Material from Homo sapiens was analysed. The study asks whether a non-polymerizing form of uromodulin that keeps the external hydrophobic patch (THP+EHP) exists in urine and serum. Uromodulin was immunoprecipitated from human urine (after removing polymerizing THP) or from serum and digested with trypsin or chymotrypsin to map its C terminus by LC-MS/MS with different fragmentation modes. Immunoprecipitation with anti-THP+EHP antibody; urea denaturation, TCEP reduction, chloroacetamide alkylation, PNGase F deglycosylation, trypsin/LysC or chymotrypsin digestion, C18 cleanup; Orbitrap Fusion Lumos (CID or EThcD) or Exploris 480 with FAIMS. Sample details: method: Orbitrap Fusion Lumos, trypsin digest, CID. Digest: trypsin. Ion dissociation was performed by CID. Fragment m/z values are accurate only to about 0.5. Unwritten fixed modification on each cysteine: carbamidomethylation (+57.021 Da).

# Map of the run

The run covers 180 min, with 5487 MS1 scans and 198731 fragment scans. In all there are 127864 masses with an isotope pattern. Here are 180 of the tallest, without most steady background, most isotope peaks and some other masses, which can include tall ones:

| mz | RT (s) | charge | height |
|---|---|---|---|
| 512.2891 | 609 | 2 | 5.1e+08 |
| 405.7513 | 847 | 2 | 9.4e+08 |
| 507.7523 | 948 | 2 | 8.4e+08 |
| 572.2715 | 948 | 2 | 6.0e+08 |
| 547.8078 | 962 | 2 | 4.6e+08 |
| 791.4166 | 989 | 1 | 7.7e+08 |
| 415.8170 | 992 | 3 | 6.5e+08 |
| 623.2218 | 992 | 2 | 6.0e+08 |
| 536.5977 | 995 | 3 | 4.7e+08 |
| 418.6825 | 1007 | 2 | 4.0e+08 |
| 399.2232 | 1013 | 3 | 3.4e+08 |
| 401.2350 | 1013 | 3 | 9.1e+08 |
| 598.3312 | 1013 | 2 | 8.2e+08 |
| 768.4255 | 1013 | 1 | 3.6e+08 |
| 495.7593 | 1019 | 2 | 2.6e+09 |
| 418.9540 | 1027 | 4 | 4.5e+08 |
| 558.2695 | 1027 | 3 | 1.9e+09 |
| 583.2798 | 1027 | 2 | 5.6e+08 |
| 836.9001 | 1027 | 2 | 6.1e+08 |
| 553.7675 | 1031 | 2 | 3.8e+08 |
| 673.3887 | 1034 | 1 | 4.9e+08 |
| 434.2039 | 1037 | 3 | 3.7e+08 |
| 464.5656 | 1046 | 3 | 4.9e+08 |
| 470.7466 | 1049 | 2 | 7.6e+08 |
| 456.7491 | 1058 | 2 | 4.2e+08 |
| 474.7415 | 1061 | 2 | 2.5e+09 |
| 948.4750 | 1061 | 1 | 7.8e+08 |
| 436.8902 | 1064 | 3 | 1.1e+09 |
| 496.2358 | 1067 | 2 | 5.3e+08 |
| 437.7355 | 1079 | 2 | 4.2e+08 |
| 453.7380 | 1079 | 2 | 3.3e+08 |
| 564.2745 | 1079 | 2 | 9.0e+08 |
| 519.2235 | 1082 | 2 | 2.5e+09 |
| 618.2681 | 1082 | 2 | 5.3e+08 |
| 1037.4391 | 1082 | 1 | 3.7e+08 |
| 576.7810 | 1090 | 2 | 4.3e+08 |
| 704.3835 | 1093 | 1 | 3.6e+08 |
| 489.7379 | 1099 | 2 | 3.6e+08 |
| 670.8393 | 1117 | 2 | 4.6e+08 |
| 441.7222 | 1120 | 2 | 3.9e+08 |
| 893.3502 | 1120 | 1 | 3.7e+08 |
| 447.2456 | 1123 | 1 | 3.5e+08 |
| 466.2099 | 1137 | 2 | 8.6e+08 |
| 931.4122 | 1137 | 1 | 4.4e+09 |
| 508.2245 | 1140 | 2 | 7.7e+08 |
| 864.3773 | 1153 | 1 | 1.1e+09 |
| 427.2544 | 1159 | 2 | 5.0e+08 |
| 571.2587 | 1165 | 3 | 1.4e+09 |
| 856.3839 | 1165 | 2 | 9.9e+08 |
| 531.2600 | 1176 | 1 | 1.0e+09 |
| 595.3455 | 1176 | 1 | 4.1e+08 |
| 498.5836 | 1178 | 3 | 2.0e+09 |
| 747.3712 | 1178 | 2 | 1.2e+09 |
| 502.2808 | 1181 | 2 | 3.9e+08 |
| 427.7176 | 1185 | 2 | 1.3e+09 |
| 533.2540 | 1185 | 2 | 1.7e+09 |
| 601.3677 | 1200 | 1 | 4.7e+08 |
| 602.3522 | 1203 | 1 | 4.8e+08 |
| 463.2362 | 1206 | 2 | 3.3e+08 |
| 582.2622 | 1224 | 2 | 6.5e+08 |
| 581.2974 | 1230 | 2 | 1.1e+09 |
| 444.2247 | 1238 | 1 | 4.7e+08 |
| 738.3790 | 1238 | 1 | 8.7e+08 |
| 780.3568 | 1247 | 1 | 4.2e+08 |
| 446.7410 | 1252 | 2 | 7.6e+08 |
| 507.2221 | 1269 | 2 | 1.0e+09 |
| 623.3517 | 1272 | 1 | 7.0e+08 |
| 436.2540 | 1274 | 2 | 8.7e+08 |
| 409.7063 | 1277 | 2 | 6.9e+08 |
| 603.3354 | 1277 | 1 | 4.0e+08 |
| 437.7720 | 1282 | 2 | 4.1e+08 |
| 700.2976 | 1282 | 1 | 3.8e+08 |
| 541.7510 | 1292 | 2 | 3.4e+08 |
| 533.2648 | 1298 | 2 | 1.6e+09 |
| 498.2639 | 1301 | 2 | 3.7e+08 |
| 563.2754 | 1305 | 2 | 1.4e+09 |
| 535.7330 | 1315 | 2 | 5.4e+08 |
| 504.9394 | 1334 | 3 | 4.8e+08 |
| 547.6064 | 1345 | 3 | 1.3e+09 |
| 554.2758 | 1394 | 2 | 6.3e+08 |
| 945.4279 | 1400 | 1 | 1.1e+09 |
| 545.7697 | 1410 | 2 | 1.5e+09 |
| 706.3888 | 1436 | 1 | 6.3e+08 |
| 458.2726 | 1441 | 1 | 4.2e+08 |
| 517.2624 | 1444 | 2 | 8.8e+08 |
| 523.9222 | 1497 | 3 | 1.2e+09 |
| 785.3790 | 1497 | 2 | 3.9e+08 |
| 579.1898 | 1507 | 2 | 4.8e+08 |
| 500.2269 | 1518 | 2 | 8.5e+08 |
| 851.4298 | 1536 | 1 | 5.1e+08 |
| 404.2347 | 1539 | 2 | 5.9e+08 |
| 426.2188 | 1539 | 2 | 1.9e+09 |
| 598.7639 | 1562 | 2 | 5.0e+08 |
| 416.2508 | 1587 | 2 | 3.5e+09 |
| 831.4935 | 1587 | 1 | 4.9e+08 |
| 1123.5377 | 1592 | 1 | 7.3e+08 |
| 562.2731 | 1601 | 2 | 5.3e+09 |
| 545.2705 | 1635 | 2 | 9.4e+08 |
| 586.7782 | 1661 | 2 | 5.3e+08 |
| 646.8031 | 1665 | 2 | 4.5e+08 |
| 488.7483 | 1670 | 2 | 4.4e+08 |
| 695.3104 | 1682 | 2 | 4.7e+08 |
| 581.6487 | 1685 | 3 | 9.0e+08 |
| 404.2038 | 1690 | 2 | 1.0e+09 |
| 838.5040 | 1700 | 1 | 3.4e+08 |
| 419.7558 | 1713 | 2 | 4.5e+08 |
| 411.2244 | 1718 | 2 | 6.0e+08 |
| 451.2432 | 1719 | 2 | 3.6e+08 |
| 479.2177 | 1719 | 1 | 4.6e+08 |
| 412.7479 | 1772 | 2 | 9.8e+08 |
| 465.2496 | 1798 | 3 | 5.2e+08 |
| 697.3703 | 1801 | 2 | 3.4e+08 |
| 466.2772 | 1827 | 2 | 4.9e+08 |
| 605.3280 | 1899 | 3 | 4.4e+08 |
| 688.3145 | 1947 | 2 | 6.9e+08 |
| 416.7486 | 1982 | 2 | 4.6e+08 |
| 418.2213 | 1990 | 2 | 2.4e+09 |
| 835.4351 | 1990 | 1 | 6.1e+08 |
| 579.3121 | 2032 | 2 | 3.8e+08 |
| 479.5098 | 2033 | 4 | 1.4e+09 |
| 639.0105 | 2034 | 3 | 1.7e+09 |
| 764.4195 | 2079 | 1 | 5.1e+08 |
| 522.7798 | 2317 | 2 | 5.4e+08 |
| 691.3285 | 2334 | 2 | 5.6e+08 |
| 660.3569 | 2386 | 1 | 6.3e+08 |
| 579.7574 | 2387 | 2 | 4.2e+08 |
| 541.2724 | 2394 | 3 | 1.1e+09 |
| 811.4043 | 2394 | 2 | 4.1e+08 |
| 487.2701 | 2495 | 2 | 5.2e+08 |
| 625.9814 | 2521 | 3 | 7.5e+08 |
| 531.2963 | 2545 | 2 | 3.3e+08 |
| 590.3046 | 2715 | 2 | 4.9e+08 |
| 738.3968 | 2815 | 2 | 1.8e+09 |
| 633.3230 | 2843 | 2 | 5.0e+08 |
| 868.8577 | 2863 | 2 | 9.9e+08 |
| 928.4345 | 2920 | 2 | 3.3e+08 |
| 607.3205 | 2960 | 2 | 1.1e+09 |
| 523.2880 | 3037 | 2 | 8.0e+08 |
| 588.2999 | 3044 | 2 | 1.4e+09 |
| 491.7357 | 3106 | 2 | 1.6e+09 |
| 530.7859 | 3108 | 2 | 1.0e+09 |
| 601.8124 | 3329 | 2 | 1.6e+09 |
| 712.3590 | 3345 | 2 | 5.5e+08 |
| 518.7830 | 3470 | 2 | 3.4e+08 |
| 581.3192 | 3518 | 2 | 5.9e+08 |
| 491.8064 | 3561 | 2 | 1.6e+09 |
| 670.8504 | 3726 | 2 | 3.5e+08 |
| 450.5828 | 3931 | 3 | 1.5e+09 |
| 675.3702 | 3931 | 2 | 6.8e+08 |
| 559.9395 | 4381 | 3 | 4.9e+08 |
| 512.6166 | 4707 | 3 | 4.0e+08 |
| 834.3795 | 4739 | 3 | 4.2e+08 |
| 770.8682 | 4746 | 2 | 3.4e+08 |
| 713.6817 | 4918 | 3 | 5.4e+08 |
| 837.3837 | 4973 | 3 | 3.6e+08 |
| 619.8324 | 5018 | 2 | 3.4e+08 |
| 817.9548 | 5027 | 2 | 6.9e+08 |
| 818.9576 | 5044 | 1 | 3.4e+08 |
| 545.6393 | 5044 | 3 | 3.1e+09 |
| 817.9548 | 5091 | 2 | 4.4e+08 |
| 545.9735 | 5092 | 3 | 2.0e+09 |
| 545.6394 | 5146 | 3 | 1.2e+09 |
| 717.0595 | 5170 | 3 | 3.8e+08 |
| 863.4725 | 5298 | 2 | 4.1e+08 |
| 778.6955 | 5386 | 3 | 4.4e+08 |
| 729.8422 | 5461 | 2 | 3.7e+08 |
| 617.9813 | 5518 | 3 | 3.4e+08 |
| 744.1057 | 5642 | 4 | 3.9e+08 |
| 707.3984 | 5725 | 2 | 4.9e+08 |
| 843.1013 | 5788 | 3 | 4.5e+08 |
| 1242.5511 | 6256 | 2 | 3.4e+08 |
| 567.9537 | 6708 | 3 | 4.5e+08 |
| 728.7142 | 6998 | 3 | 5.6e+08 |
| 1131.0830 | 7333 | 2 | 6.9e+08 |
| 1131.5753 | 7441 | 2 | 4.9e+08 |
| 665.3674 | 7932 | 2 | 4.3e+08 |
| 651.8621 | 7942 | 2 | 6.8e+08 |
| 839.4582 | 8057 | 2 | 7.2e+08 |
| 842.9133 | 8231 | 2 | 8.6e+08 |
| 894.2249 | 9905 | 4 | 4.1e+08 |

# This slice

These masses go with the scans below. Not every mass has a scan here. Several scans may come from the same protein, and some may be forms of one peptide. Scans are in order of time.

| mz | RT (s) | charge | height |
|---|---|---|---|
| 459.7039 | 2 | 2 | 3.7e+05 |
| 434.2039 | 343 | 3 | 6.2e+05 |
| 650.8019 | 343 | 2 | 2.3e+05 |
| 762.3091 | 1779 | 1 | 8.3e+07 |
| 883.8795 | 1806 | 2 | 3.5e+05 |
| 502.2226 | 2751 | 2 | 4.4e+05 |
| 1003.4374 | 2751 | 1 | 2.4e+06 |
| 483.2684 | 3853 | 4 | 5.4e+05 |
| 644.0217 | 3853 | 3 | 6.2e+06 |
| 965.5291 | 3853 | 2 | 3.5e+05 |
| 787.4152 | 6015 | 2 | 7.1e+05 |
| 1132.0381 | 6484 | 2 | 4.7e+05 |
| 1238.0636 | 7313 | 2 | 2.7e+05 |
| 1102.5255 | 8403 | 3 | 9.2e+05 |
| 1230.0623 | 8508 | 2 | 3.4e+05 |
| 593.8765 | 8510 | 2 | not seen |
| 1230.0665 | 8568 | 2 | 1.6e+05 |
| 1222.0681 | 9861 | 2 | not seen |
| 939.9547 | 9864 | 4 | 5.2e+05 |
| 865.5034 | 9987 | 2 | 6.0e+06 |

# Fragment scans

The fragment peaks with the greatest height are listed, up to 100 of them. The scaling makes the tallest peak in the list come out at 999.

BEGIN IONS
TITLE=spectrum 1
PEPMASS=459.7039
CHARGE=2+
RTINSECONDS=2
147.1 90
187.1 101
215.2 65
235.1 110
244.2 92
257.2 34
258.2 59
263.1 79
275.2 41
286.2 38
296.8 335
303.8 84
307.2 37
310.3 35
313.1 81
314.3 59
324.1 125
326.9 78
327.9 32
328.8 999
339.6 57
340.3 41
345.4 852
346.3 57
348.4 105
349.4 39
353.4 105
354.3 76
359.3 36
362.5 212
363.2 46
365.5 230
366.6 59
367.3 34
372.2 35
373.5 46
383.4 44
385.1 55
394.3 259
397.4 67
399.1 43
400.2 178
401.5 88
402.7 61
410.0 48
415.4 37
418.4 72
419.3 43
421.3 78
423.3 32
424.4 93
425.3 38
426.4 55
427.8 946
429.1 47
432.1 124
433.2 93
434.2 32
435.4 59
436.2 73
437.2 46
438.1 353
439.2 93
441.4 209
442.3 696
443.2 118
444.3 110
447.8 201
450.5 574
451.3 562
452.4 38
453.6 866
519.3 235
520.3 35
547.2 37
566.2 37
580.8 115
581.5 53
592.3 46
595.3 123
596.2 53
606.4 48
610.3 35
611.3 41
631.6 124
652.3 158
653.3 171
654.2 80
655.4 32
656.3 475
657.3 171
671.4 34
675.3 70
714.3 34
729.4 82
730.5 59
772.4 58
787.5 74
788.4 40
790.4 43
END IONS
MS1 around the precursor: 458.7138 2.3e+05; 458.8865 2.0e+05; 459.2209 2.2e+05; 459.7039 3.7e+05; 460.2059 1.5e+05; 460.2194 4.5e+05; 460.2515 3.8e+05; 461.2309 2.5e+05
Sequence: MMHM[+15.9949]QPK
Estimated confidence: very high
Other contenders: none in contention
Protein: Prosaposin (PSAP, P07602)
Peaks accounted for: 147.1: y1+; 235.1: a2+; 244.2: y2+; 263.1: b2+; 328.8: y5++; 394.3: y6++; 400.2: b3+; 450.5: precursor-H2O++; 519.3: y4+; 520.3: y4+ isotope; 547.2: b4+; 656.3: y5+; 675.3: b5+; 772.4: b6+

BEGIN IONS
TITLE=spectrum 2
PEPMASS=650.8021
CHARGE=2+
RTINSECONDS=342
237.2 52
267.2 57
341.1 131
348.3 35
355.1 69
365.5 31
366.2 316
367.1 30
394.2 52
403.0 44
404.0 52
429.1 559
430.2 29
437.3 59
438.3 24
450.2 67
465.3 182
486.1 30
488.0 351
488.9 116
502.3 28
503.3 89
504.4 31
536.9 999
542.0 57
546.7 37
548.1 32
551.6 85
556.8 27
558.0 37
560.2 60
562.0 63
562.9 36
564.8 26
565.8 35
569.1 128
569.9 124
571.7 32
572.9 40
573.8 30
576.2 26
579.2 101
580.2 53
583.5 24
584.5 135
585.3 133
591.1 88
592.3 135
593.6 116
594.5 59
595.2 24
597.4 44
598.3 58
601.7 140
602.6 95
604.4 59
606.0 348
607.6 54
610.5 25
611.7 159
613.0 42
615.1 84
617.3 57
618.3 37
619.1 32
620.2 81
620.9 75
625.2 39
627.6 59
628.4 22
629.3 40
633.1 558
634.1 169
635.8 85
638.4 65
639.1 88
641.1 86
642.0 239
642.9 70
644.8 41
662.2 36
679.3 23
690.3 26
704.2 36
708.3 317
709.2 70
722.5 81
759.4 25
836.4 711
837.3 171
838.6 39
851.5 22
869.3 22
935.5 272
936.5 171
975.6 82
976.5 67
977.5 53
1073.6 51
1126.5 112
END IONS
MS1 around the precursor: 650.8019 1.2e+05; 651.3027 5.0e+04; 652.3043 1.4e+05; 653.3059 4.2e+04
Sequence: VEHVKEECDR
Estimated confidence: very high
Other contenders: none in contention
Protein: Prosaposin (PSAP, P07602)
Peaks accounted for: 366.2: b3+; 367.1: b3+ isotope; 437.3: a4+; 450.2: y3+; 465.3: b4+; 536.9: y8++; 579.2: y4+; 592.3: y9-H2O++; 642.0: precursor-H2O++; 690.3: y5-H2O+; 708.3: y5+; 709.2: y5+ isotope; 722.5: b6+; 836.4: y6+; 837.3: y6+ isotope; 851.5: b7+; 935.5: y7+; 936.5: y7+ isotope; 1126.5: b9+

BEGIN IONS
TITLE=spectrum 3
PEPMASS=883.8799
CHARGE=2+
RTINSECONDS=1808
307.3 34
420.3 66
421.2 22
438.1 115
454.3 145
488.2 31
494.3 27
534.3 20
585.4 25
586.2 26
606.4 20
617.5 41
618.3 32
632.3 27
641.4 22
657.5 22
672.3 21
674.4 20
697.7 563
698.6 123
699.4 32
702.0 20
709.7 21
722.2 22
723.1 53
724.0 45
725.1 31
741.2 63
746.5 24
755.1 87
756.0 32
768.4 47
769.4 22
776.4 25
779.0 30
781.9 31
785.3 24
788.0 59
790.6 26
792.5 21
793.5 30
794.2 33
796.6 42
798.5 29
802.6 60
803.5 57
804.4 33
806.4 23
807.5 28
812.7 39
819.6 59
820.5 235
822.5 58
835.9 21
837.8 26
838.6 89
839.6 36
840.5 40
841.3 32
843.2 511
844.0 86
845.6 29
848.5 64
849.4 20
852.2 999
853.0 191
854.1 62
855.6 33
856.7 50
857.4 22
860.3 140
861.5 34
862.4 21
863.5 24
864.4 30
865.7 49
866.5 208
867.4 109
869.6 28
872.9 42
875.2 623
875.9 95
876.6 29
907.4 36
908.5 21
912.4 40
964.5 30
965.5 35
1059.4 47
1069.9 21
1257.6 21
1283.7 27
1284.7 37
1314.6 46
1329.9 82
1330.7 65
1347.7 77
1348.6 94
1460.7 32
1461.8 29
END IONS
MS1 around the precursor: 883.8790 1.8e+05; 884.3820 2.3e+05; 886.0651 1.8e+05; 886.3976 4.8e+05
Sequence: EECDRLGPGM[+15.9949]ADICK
Estimated confidence: very high
Other contenders: none in contention
Protein: Prosaposin (PSAP, P07602)
Peaks accounted for: 307.3: y2+; 420.3: y3+; 421.2: y3+ isotope; 454.3: y8++; 534.3: b4+; 606.4: y5+; 672.3: b5-H2O+; 755.1: y13++; 785.3: b6-H2O+; 843.2: b7-NH3+; 860.3: b7+; 875.2: precursor-H2O++; 907.4: y8+; 908.5: y8+ isotope; 964.5: y9+; 1059.4: y10-H2O+; 1347.7: b12+; 1348.6: y12+; 1460.7: b13+; 1461.8: b13+ isotope

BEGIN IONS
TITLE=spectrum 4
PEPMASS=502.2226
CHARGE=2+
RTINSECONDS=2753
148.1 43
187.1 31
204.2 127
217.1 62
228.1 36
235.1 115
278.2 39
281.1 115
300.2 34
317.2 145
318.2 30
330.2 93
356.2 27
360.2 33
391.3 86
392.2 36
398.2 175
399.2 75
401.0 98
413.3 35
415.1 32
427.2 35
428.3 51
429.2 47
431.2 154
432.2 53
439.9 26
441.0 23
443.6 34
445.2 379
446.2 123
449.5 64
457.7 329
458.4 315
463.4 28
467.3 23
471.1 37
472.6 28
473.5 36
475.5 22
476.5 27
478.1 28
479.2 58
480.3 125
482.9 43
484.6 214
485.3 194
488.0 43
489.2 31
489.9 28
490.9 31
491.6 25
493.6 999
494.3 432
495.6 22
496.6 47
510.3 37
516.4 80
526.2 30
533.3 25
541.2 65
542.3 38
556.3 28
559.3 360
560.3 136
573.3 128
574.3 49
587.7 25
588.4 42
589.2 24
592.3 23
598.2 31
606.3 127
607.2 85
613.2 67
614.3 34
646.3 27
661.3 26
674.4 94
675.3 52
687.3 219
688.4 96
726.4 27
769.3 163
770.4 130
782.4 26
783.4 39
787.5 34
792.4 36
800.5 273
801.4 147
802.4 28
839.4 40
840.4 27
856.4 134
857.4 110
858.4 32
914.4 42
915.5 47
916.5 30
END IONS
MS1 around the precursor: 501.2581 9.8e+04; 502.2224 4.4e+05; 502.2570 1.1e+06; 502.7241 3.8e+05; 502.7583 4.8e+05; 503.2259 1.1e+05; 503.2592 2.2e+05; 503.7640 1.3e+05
Sequence: NYISQYSE
Estimated confidence: very high
Other contenders: none in contention
Protein: Prosaposin (PSAP, P07602)
Peaks accounted for: 148.1: y1+; 217.1: y2-H2O+; 235.1: y2+; 278.2: b2+; 391.3: b3+; 398.2: y3+; 493.6: precursor-H2O++; 526.2: y4+; 588.4: b5-H2O+; 606.3: b5+; 613.2: y5+; 614.3: y5+ isotope; 726.4: y6+; 769.3: b6+; 839.4: b7-NH3+; 840.4: b7-NH3+ isotope; 856.4: b7+

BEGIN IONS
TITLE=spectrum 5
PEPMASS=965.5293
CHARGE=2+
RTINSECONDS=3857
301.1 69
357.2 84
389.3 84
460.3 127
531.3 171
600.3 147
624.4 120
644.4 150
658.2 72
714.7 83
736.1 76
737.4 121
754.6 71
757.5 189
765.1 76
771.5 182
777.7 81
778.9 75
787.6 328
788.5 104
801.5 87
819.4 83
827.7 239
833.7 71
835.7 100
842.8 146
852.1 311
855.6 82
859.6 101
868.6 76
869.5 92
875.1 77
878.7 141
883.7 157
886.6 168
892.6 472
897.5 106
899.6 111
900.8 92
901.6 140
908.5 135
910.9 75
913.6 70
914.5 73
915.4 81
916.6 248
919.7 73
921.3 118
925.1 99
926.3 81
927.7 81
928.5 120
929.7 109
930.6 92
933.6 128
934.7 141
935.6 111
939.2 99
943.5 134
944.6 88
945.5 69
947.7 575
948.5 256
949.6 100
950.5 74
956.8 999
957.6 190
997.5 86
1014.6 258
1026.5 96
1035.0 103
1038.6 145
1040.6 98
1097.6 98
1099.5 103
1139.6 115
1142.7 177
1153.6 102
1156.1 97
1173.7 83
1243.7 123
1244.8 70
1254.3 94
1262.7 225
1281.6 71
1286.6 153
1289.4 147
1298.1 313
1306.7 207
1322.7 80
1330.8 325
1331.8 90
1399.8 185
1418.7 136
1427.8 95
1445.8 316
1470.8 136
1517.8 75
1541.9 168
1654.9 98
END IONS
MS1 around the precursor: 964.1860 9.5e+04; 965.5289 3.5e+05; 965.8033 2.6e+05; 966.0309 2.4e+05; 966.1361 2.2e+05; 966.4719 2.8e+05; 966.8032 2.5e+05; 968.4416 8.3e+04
Sequence: NLEKN[+0.9840]STKQEILAALEK
Estimated confidence: very high
Other contenders: none in contention
Protein: Prosaposin (PSAP, P07602)
Peaks accounted for: 357.2: b3+; 389.3: y3+; 460.3: y4+; 531.3: y5+; 600.3: b5+; 644.4: y6+; 736.1: b13++; 757.5: y7+; 771.5: b14++ or b7-NH3+; 787.6: y14++; 788.5: b7+; 852.1: y15++; 868.6: y8-H2O+; 869.5: y8-NH3+; 886.6: y8+; 892.6: b16++; 899.6: b8-NH3+ or y16-H2O++; 908.5: y16++; 916.6: b8+; 956.8: precursor-H2O++; 1014.6: y9+; 1026.5: b9-H2O+; 1142.7: y10+; 1173.7: b10+; 1243.7: y11+; 1244.8: y11+ isotope; 1286.6: b11+; 1330.8: y12+; 1331.8: y12+ isotope; 1399.8: b12+; 1427.8: y13-H2O+; 1445.8: y13+; 1470.8: b13+; 1541.9: b14+; 1654.9: b15+

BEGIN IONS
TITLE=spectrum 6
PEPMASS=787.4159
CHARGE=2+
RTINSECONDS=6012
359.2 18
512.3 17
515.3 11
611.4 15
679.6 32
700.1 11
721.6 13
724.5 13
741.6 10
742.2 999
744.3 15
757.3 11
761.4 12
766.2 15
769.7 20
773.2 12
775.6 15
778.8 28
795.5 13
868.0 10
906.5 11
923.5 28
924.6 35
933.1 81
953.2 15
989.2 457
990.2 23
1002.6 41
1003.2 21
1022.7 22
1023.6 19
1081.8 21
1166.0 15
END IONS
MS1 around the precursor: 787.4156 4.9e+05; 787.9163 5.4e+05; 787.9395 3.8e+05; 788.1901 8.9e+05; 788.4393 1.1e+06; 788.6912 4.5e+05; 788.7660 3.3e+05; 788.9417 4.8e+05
Sequence: TN[+0.9840]STFVQALVEHVK
Estimated confidence: low
Other contenders: TNSTFVQ[+0.9840]ALVEHVK - very low
The fragments leave the site open.
Protein: Prosaposin (PSAP, P07602)
Peaks accounted for (best match): 512.3: y4+; 611.4: y5+; 679.6: y12++; 923.5: y8+; 1022.7: y9+

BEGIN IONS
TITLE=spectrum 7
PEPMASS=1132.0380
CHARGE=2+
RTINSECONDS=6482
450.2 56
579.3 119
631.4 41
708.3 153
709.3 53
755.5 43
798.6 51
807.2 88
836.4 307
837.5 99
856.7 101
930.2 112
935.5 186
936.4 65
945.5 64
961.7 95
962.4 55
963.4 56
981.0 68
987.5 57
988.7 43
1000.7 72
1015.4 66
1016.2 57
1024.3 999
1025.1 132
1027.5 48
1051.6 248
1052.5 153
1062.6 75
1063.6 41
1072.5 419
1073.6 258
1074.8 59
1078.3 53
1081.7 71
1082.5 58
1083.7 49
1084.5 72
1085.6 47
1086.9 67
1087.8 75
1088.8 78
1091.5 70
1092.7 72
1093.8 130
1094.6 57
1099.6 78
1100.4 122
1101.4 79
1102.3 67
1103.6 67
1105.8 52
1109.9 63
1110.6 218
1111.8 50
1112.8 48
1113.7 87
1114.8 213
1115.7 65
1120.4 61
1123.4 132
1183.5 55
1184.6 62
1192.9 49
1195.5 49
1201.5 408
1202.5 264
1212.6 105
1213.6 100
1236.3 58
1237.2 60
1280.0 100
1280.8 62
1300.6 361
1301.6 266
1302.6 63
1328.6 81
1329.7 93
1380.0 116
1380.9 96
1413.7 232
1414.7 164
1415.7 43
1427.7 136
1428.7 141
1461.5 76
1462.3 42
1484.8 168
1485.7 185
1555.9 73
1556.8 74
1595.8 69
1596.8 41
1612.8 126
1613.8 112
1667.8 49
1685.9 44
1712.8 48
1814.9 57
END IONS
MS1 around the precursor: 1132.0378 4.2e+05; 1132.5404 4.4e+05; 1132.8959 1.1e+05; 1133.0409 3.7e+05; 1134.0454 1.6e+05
Relative to scan 2, the neutral mass is about 962.47 Da heavier. The peaks in common include that scan's y3+, y4+, y5+, y6+ and y7+. Shifted by that mass: scan 2's b3+ to 1328.6 (b12+ here), b4+ to 1427.7 (b13+ here).
Sequence: TNSTFVQ[+0.9840]ALVEHVKEECDR
Estimated confidence: moderate
Other contenders: TN[+0.9840]STFVQALVEHVKEECDR - very low
The fragments leave the site open.
Protein: Prosaposin (PSAP, P07602), if the peptide is right
Peaks accounted for (best match): 450.2: y3+; 579.3: y4+; 708.3: y5+; 709.3: y5+ isotope; 836.4: y6+; 837.5: y6+ isotope; 935.5: y7+; 936.4: y7+ isotope; 945.5: b9-H2O+; 963.4: b9+; 981.0: y16++; 1024.3: y17++; 1062.6: b10+; 1063.6: b10+ isotope; 1072.5: y8+; 1073.6: y8+ isotope; 1081.7: y18++; 1183.5: y9-H2O+; 1184.6: y9-NH3+; 1201.5: y9+; 1202.5: y9+ isotope; 1300.6: y10+; 1301.6: y10+ isotope; 1328.6: b12+; 1413.7: y11+; 1414.7: y11+ isotope; 1427.7: b13+; 1428.7: b13+ isotope; 1484.8: y12+; 1485.7: y12+ isotope; 1555.9: b14+; 1556.8: b14+ isotope; 1595.8: y13-H2O+; 1613.8: y13+; 1667.8: b15-NH3+; 1712.8: y14+

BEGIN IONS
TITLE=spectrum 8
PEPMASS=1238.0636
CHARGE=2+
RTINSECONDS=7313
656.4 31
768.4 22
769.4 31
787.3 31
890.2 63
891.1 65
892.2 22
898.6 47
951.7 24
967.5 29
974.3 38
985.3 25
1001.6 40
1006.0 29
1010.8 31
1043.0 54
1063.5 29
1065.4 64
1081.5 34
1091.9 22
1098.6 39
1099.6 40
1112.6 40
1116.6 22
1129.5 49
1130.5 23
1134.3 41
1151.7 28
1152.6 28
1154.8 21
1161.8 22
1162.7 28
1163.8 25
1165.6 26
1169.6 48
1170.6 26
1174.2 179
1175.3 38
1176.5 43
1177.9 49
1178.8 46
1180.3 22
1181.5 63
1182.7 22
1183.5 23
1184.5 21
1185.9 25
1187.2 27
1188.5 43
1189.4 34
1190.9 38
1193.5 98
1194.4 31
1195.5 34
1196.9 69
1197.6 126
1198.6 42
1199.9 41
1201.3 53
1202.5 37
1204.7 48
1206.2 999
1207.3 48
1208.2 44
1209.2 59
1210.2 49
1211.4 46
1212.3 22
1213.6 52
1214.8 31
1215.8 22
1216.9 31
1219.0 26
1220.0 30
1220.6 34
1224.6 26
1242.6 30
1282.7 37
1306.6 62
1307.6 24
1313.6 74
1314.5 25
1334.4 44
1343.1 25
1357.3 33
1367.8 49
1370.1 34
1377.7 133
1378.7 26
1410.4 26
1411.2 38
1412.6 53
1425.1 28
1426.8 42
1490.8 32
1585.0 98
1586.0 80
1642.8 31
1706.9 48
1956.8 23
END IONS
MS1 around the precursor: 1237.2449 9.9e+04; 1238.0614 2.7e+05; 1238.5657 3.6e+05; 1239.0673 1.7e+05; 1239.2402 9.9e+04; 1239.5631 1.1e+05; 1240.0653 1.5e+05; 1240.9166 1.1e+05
Sequence: NYISQYSEIAIQMM[+15.9949]MHM[+15.9949]QPK
Estimated confidence: low
Other contenders: NYISQYSEIAIQM[+15.9949]MMHM[+15.9949]QPK - very low; NYISQYSEIAIQMMM[+15.9949]HM[+15.9949]QPK - very low
The fragments leave the site open.
Protein: Prosaposin (PSAP, P07602)
Peaks accounted for (best match): 656.4: y5+; 787.3: y6+; 1065.4: y8+; 1081.5: b9-NH3+; 1098.6: b9+; 1169.6: b10+; 1170.6: b10+ isotope; 1193.5: y9+; 1194.4: y9+ isotope; 1282.7: b11+; 1306.6: y10+; 1307.6: y10+ isotope; 1377.7: y11+; 1378.7: y11+ isotope; 1490.8: y12+; 1706.9: y14+; 1956.8: b16+

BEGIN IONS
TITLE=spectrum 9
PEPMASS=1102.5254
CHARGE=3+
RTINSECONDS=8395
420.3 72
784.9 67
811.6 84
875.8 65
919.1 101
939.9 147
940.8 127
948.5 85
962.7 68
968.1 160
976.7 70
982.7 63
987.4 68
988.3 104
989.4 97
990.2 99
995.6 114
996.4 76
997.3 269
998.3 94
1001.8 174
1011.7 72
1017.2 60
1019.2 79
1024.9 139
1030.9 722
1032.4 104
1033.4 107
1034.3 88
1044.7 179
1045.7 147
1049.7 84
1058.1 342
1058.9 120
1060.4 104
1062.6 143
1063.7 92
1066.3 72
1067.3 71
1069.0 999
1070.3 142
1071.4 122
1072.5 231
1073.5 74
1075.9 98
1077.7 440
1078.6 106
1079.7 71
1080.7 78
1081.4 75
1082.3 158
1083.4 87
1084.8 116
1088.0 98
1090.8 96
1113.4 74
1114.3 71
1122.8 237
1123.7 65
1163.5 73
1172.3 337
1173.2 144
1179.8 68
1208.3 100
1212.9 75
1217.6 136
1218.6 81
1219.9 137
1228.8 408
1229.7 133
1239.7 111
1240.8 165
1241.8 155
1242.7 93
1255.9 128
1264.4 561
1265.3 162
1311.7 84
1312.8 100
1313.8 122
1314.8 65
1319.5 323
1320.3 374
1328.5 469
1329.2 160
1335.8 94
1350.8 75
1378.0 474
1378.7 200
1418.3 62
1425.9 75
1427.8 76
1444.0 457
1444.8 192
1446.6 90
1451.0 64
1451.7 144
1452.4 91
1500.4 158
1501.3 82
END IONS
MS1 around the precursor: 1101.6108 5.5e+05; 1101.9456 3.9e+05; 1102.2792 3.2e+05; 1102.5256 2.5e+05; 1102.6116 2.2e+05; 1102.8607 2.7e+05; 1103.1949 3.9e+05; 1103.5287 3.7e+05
Sequence: TN[+0.9840]STFVQALVEHVKEECDRLGPGMADICK
Estimated confidence: low
Other contenders: TNSTFVQ[+0.9840]ALVEHVKEECDRLGPGMADICK - very low
The fragments leave the site open.
Protein: Prosaposin (PSAP, P07602), if the peptide is right
Peaks accounted for (best match): 420.3: y3+; 811.6: y14++; 875.8: y15++; 939.9: y16++; 948.5: y9+; 968.1: y25+++; 987.4: b17++; 1001.8: y26+++; 1030.9: y27+++; 1058.1: y18++; 1062.6: b10+; 1063.7: b10+ isotope; 1069.0: y28+++; 1172.3: y20++; 1179.8: b20++; 1208.3: b21++; 1217.6: y11+; 1218.6: y11+ isotope; 1228.8: y21++; 1264.4: y22++; 1328.5: y23++ or b12+; 1350.8: b24++; 1378.0: y24++; 1427.8: b13+; 1444.0: b26++; 1451.7: y25++; 1500.4: b27++

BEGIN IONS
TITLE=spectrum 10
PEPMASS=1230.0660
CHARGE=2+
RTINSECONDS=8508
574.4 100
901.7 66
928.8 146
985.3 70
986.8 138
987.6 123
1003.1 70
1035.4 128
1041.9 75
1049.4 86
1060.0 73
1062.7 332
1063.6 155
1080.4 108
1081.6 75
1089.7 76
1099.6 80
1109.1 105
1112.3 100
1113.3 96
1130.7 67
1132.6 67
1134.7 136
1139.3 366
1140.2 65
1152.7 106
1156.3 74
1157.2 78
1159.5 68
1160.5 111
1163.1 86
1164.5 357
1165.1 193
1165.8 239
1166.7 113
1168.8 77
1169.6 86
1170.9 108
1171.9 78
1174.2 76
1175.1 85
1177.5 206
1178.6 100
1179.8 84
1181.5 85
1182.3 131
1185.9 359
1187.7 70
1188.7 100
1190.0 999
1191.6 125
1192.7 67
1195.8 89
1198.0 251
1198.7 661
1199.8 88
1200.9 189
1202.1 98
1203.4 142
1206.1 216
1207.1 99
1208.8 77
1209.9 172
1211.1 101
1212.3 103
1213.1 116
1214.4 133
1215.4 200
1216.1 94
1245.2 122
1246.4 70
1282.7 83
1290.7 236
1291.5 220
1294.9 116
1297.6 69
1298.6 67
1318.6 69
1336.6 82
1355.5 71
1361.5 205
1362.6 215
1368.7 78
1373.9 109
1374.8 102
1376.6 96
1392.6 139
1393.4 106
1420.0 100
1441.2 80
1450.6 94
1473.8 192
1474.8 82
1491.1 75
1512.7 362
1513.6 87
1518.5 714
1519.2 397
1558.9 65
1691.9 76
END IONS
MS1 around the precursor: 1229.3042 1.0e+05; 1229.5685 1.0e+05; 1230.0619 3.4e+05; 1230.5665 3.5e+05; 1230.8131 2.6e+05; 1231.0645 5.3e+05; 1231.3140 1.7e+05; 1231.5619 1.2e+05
Sequence: NYISQYSEIAIQMM[+15.9949]MHMQPK
Estimated confidence: low
Other contenders: NYISQYSEIAIQMMM[+15.9949]HMQPK - very low; NYISQYSEIAIQM[+15.9949]MMHMQPK - very low; NYISQYSEIAIQMMMHM[+15.9949]QPK - very low
The fragments leave the site open.
Protein: Prosaposin (PSAP, P07602)
Peaks accounted for (best match): 985.3: b8+; 1049.4: y8+; 1080.4: b9-H2O+; 1159.5: y9-H2O+; 1160.5: y9-NH3+; 1169.6: b10+; 1177.5: y9+; 1178.6: y9+ isotope; 1282.7: b11+; 1290.7: y10+; 1361.5: y11+; 1362.6: y11+ isotope

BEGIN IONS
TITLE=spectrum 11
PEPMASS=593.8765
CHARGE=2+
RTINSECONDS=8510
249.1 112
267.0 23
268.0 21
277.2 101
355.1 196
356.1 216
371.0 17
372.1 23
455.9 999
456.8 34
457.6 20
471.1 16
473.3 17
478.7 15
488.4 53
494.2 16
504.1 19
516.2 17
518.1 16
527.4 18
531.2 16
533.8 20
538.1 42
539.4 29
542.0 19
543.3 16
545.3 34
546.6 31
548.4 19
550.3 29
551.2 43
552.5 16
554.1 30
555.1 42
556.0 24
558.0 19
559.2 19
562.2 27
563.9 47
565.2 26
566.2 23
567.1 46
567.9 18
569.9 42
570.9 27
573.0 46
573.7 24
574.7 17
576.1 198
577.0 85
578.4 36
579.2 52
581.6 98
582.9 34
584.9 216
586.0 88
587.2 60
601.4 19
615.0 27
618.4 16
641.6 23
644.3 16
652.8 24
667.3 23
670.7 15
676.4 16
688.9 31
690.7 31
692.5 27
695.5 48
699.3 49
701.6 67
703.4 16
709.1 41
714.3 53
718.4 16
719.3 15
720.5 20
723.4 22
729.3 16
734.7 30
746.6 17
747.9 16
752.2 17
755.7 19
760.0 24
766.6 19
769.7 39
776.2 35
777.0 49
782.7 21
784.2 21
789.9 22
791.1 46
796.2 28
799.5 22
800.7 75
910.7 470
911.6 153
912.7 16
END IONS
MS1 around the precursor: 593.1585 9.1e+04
Sequence: not identified

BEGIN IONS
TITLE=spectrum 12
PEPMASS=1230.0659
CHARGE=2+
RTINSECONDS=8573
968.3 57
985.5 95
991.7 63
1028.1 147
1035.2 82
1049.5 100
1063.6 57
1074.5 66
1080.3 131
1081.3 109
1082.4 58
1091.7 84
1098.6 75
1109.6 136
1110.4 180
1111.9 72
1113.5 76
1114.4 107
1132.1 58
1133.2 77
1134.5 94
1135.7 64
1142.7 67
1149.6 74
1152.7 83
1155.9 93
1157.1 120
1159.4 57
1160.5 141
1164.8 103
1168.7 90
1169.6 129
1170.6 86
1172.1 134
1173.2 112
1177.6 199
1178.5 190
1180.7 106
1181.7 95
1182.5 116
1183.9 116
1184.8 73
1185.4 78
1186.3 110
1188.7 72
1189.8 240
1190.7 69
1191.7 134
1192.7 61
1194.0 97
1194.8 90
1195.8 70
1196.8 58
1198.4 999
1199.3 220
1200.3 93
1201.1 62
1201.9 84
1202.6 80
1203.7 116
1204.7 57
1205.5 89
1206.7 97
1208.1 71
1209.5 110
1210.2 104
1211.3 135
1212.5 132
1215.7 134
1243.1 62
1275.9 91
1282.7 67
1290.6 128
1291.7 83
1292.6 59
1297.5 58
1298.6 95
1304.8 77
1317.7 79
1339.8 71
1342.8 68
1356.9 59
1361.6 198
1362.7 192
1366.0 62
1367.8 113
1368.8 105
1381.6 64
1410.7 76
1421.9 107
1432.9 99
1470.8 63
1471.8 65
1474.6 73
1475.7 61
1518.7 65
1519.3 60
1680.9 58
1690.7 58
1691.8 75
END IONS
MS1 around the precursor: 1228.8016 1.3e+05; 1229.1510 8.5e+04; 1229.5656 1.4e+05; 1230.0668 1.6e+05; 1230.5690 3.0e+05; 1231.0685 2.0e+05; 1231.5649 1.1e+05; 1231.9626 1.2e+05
Sequence: NYISQYSEIAIQMM[+15.9949]MHMQPK
Estimated confidence: very low
Other contenders: NYISQYSEIAIQMMM[+15.9949]HMQPK - very low; NYISQYSEIAIQMMMHM[+15.9949]QPK - very low; NYISQYSEIAIQM[+15.9949]MMHMQPK - very low
The fragments leave the site open.
Protein: Prosaposin (PSAP, P07602)
Peaks accounted for (best match): 968.3: b8-NH3+; 985.5: b8+; 1035.2: y17++; 1049.5: y8+; 1091.7: y18++; 1098.6: b9+; 1160.5: y9-NH3+; 1169.6: b10+; 1170.6: b10+ isotope; 1177.6: y9+; 1282.7: b11+; 1290.6: y10+; 1291.7: y10+ isotope; 1361.6: y11+; 1362.7: y11+ isotope; 1410.7: b12+; 1474.6: y12+; 1475.7: y12+ isotope; 1690.7: y14+; 1691.8: y14+ isotope

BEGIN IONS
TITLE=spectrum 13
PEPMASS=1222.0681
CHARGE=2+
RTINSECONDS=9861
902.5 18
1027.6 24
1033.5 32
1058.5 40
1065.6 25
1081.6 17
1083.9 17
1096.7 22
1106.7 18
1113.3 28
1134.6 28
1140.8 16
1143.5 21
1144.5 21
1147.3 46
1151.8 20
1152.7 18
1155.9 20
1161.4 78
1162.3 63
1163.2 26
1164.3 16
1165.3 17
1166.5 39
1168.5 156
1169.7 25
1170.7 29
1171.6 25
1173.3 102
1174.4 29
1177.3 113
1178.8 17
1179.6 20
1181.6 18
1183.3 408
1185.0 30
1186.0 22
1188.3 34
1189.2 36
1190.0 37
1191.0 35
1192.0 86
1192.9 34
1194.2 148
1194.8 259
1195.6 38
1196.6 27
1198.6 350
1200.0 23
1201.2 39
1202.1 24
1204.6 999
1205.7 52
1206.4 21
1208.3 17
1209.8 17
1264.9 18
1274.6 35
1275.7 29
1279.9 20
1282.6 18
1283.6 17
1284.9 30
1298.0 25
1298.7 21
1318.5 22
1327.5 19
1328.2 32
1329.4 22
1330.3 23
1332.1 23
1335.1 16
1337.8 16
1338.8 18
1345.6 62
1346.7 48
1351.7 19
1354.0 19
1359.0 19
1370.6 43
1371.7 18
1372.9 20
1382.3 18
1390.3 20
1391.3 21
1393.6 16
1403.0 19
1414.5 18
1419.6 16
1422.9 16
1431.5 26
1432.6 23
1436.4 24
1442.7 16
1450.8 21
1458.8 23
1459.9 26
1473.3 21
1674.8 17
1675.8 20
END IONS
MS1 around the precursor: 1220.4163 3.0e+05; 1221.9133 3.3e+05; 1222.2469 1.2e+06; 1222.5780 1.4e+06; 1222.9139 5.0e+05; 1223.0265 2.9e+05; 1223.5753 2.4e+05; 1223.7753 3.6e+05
Sequence: NYISQYSEIAIQMMMHMQPK
Estimated confidence: high
Other contenders: none in contention
Protein: Prosaposin (PSAP, P07602)
Peaks accounted for: 1033.5: y8+; 1161.4: y9+; 1162.3: y9+ isotope; 1274.6: y10+; 1275.7: y10+ isotope; 1345.6: y11+; 1346.7: y11+ isotope; 1458.8: y12+; 1459.9: y12+ isotope

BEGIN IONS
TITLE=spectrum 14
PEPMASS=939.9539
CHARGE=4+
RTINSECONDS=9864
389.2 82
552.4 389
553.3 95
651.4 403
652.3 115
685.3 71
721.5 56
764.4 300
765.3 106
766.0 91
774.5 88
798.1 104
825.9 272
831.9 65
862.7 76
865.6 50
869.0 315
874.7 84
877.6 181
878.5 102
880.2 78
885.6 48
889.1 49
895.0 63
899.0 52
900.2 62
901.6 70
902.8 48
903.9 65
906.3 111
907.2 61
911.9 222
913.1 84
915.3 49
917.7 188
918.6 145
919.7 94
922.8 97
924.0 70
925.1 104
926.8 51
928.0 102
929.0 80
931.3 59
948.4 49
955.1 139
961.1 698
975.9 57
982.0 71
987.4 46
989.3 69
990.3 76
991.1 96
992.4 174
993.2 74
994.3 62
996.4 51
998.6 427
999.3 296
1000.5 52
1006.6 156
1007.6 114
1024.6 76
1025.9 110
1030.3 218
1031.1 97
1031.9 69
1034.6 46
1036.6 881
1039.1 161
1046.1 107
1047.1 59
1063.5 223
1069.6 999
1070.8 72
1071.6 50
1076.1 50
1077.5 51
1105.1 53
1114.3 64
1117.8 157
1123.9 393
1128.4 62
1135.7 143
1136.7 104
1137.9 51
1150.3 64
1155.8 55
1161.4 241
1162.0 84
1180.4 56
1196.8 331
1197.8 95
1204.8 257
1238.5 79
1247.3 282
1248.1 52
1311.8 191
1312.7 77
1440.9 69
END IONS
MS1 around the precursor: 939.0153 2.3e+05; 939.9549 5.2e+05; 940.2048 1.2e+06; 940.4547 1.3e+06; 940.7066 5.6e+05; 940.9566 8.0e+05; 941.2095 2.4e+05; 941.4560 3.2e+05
Sequence: SLP[+15.9949]CDICKDVVTAAGDMLKDN[+0.9840]ATEEEILVYLEK
Estimated confidence: low
Other contenders: SLPCDICKDVVTAAGDM[+15.9949]LKDN[+0.9840]ATEEEILVYLEK - low
The fragments leave the site open.
Protein: Prosaposin (PSAP, P07602)
Peaks accounted for (best match): 389.2: y3+; 552.4: y4+; 651.4: y5+; 764.4: y6+; 765.3: y6+ isotope; 877.6: y7+; 878.5: y7+ isotope; 961.1: b26+++; 982.0: b18++; 998.6: b27+++; 1006.6: y8+; 1007.6: y8+ isotope; 1036.6: b28+++; 1046.1: b19++; 1069.6: b29+++; 1123.9: b30+++; 1135.7: y9+; 1136.7: y9+ isotope; 1161.4: b21++ or b31+++; 1196.8: b22++; 1247.3: b23++; 1311.8: b24++

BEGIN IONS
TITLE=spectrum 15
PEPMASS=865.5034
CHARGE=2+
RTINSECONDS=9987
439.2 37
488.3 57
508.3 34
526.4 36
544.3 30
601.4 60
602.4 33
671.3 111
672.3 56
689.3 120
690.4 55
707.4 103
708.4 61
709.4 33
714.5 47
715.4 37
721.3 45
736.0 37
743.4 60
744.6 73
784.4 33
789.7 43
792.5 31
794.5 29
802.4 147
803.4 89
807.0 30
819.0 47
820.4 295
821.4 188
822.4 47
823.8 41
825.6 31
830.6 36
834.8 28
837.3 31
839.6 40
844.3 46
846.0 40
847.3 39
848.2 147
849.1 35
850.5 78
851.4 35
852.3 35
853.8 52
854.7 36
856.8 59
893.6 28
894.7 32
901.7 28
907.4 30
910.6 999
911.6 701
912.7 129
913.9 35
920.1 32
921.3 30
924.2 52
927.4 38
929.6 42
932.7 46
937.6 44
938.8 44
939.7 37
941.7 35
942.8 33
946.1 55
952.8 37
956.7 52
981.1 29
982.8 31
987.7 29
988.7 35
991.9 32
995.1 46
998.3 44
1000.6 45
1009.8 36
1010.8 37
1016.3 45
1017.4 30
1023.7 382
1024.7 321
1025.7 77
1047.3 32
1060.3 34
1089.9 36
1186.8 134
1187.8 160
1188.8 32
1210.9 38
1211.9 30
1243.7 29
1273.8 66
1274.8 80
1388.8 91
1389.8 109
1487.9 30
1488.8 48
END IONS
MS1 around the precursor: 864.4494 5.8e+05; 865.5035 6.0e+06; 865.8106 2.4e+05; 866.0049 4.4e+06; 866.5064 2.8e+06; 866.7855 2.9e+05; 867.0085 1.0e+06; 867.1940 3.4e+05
Sequence: EIVDSYLPVILDIIK
Estimated confidence: very high
Other contenders: none in contention
Protein: Prosaposin (PSAP, P07602)
Peaks accounted for: 439.2: b4-H2O+; 488.3: y4+; 526.4: b5-H2O+; 544.3: b5+; 601.4: y5+; 689.3: b6-H2O+; 690.4: b6-H2O+ isotope; 707.4: b6+; 708.4: b6+ isotope; 714.5: y6+; 802.4: b7-H2O+; 803.4: b7-H2O+ isotope; 820.4: b7+; 821.4: b7+ isotope; 910.6: y8+; 911.6: y8+ isotope; 1023.7: y9+; 1186.8: y10+; 1273.8: y11+; 1388.8: y12+; 1487.9: y13+

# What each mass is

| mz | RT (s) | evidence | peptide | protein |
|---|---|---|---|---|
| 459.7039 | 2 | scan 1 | MMHM[+15.9949]QPK | PSAP |
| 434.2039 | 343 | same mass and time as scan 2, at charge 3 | VEHVKEECDR | PSAP |
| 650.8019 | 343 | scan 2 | VEHVKEECDR | PSAP |
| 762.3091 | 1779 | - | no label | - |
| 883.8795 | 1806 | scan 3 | EECDRLGPGM[+15.9949]ADICK | PSAP |
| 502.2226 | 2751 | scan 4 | NYISQYSE | PSAP |
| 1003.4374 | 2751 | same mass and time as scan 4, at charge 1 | NYISQYSE | PSAP |
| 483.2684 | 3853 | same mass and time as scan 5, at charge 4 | NLEKN[+0.9840]STKQEILAALEK | PSAP |
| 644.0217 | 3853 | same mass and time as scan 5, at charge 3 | NLEKN[+0.9840]STKQEILAALEK | PSAP |
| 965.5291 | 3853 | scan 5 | NLEKN[+0.9840]STKQEILAALEK | PSAP |
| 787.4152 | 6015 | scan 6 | TN[+0.9840]STFVQALVEHVK (site uncertain) | PSAP |
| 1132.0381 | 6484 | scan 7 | TNSTFVQ[+0.9840]ALVEHVKEECDR (uncertain) | PSAP, if the peptide is right |
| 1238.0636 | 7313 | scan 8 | NYISQYSEIAIQMM[+15.9949]MHM[+15.9949]QPK (site uncertain) | PSAP |
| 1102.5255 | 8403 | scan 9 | TN[+0.9840]STFVQALVEHVKEECDRLGPGMADICK (only a guess) | PSAP, if the peptide is right |
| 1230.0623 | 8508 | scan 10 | NYISQYSEIAIQMM[+15.9949]MHMQPK (site uncertain) | PSAP |
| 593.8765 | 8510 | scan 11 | no label | - |
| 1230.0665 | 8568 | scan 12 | NYISQYSEIAIQMM[+15.9949]MHMQPK (site uncertain) | PSAP |
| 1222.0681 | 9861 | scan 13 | NYISQYSEIAIQMMMHMQPK | PSAP |
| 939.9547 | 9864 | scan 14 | SLP[+15.9949]CDICKDVVTAAGDMLKDN[+0.9840]ATEEEILVYLEK (site uncertain) | PSAP |
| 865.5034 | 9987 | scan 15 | EIVDSYLPVILDIIK | PSAP |

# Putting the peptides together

- Scans 1, 2, 3, 4, 5, 6, 8, 10, 12, 13, 14 and 15: 9 peptides of Prosaposin (PSAP, P07602). These scans cover residues 60-92, 108-122, 214-262 and 422-438 of its 524 residues. Scans 7 and 9 may belong here too.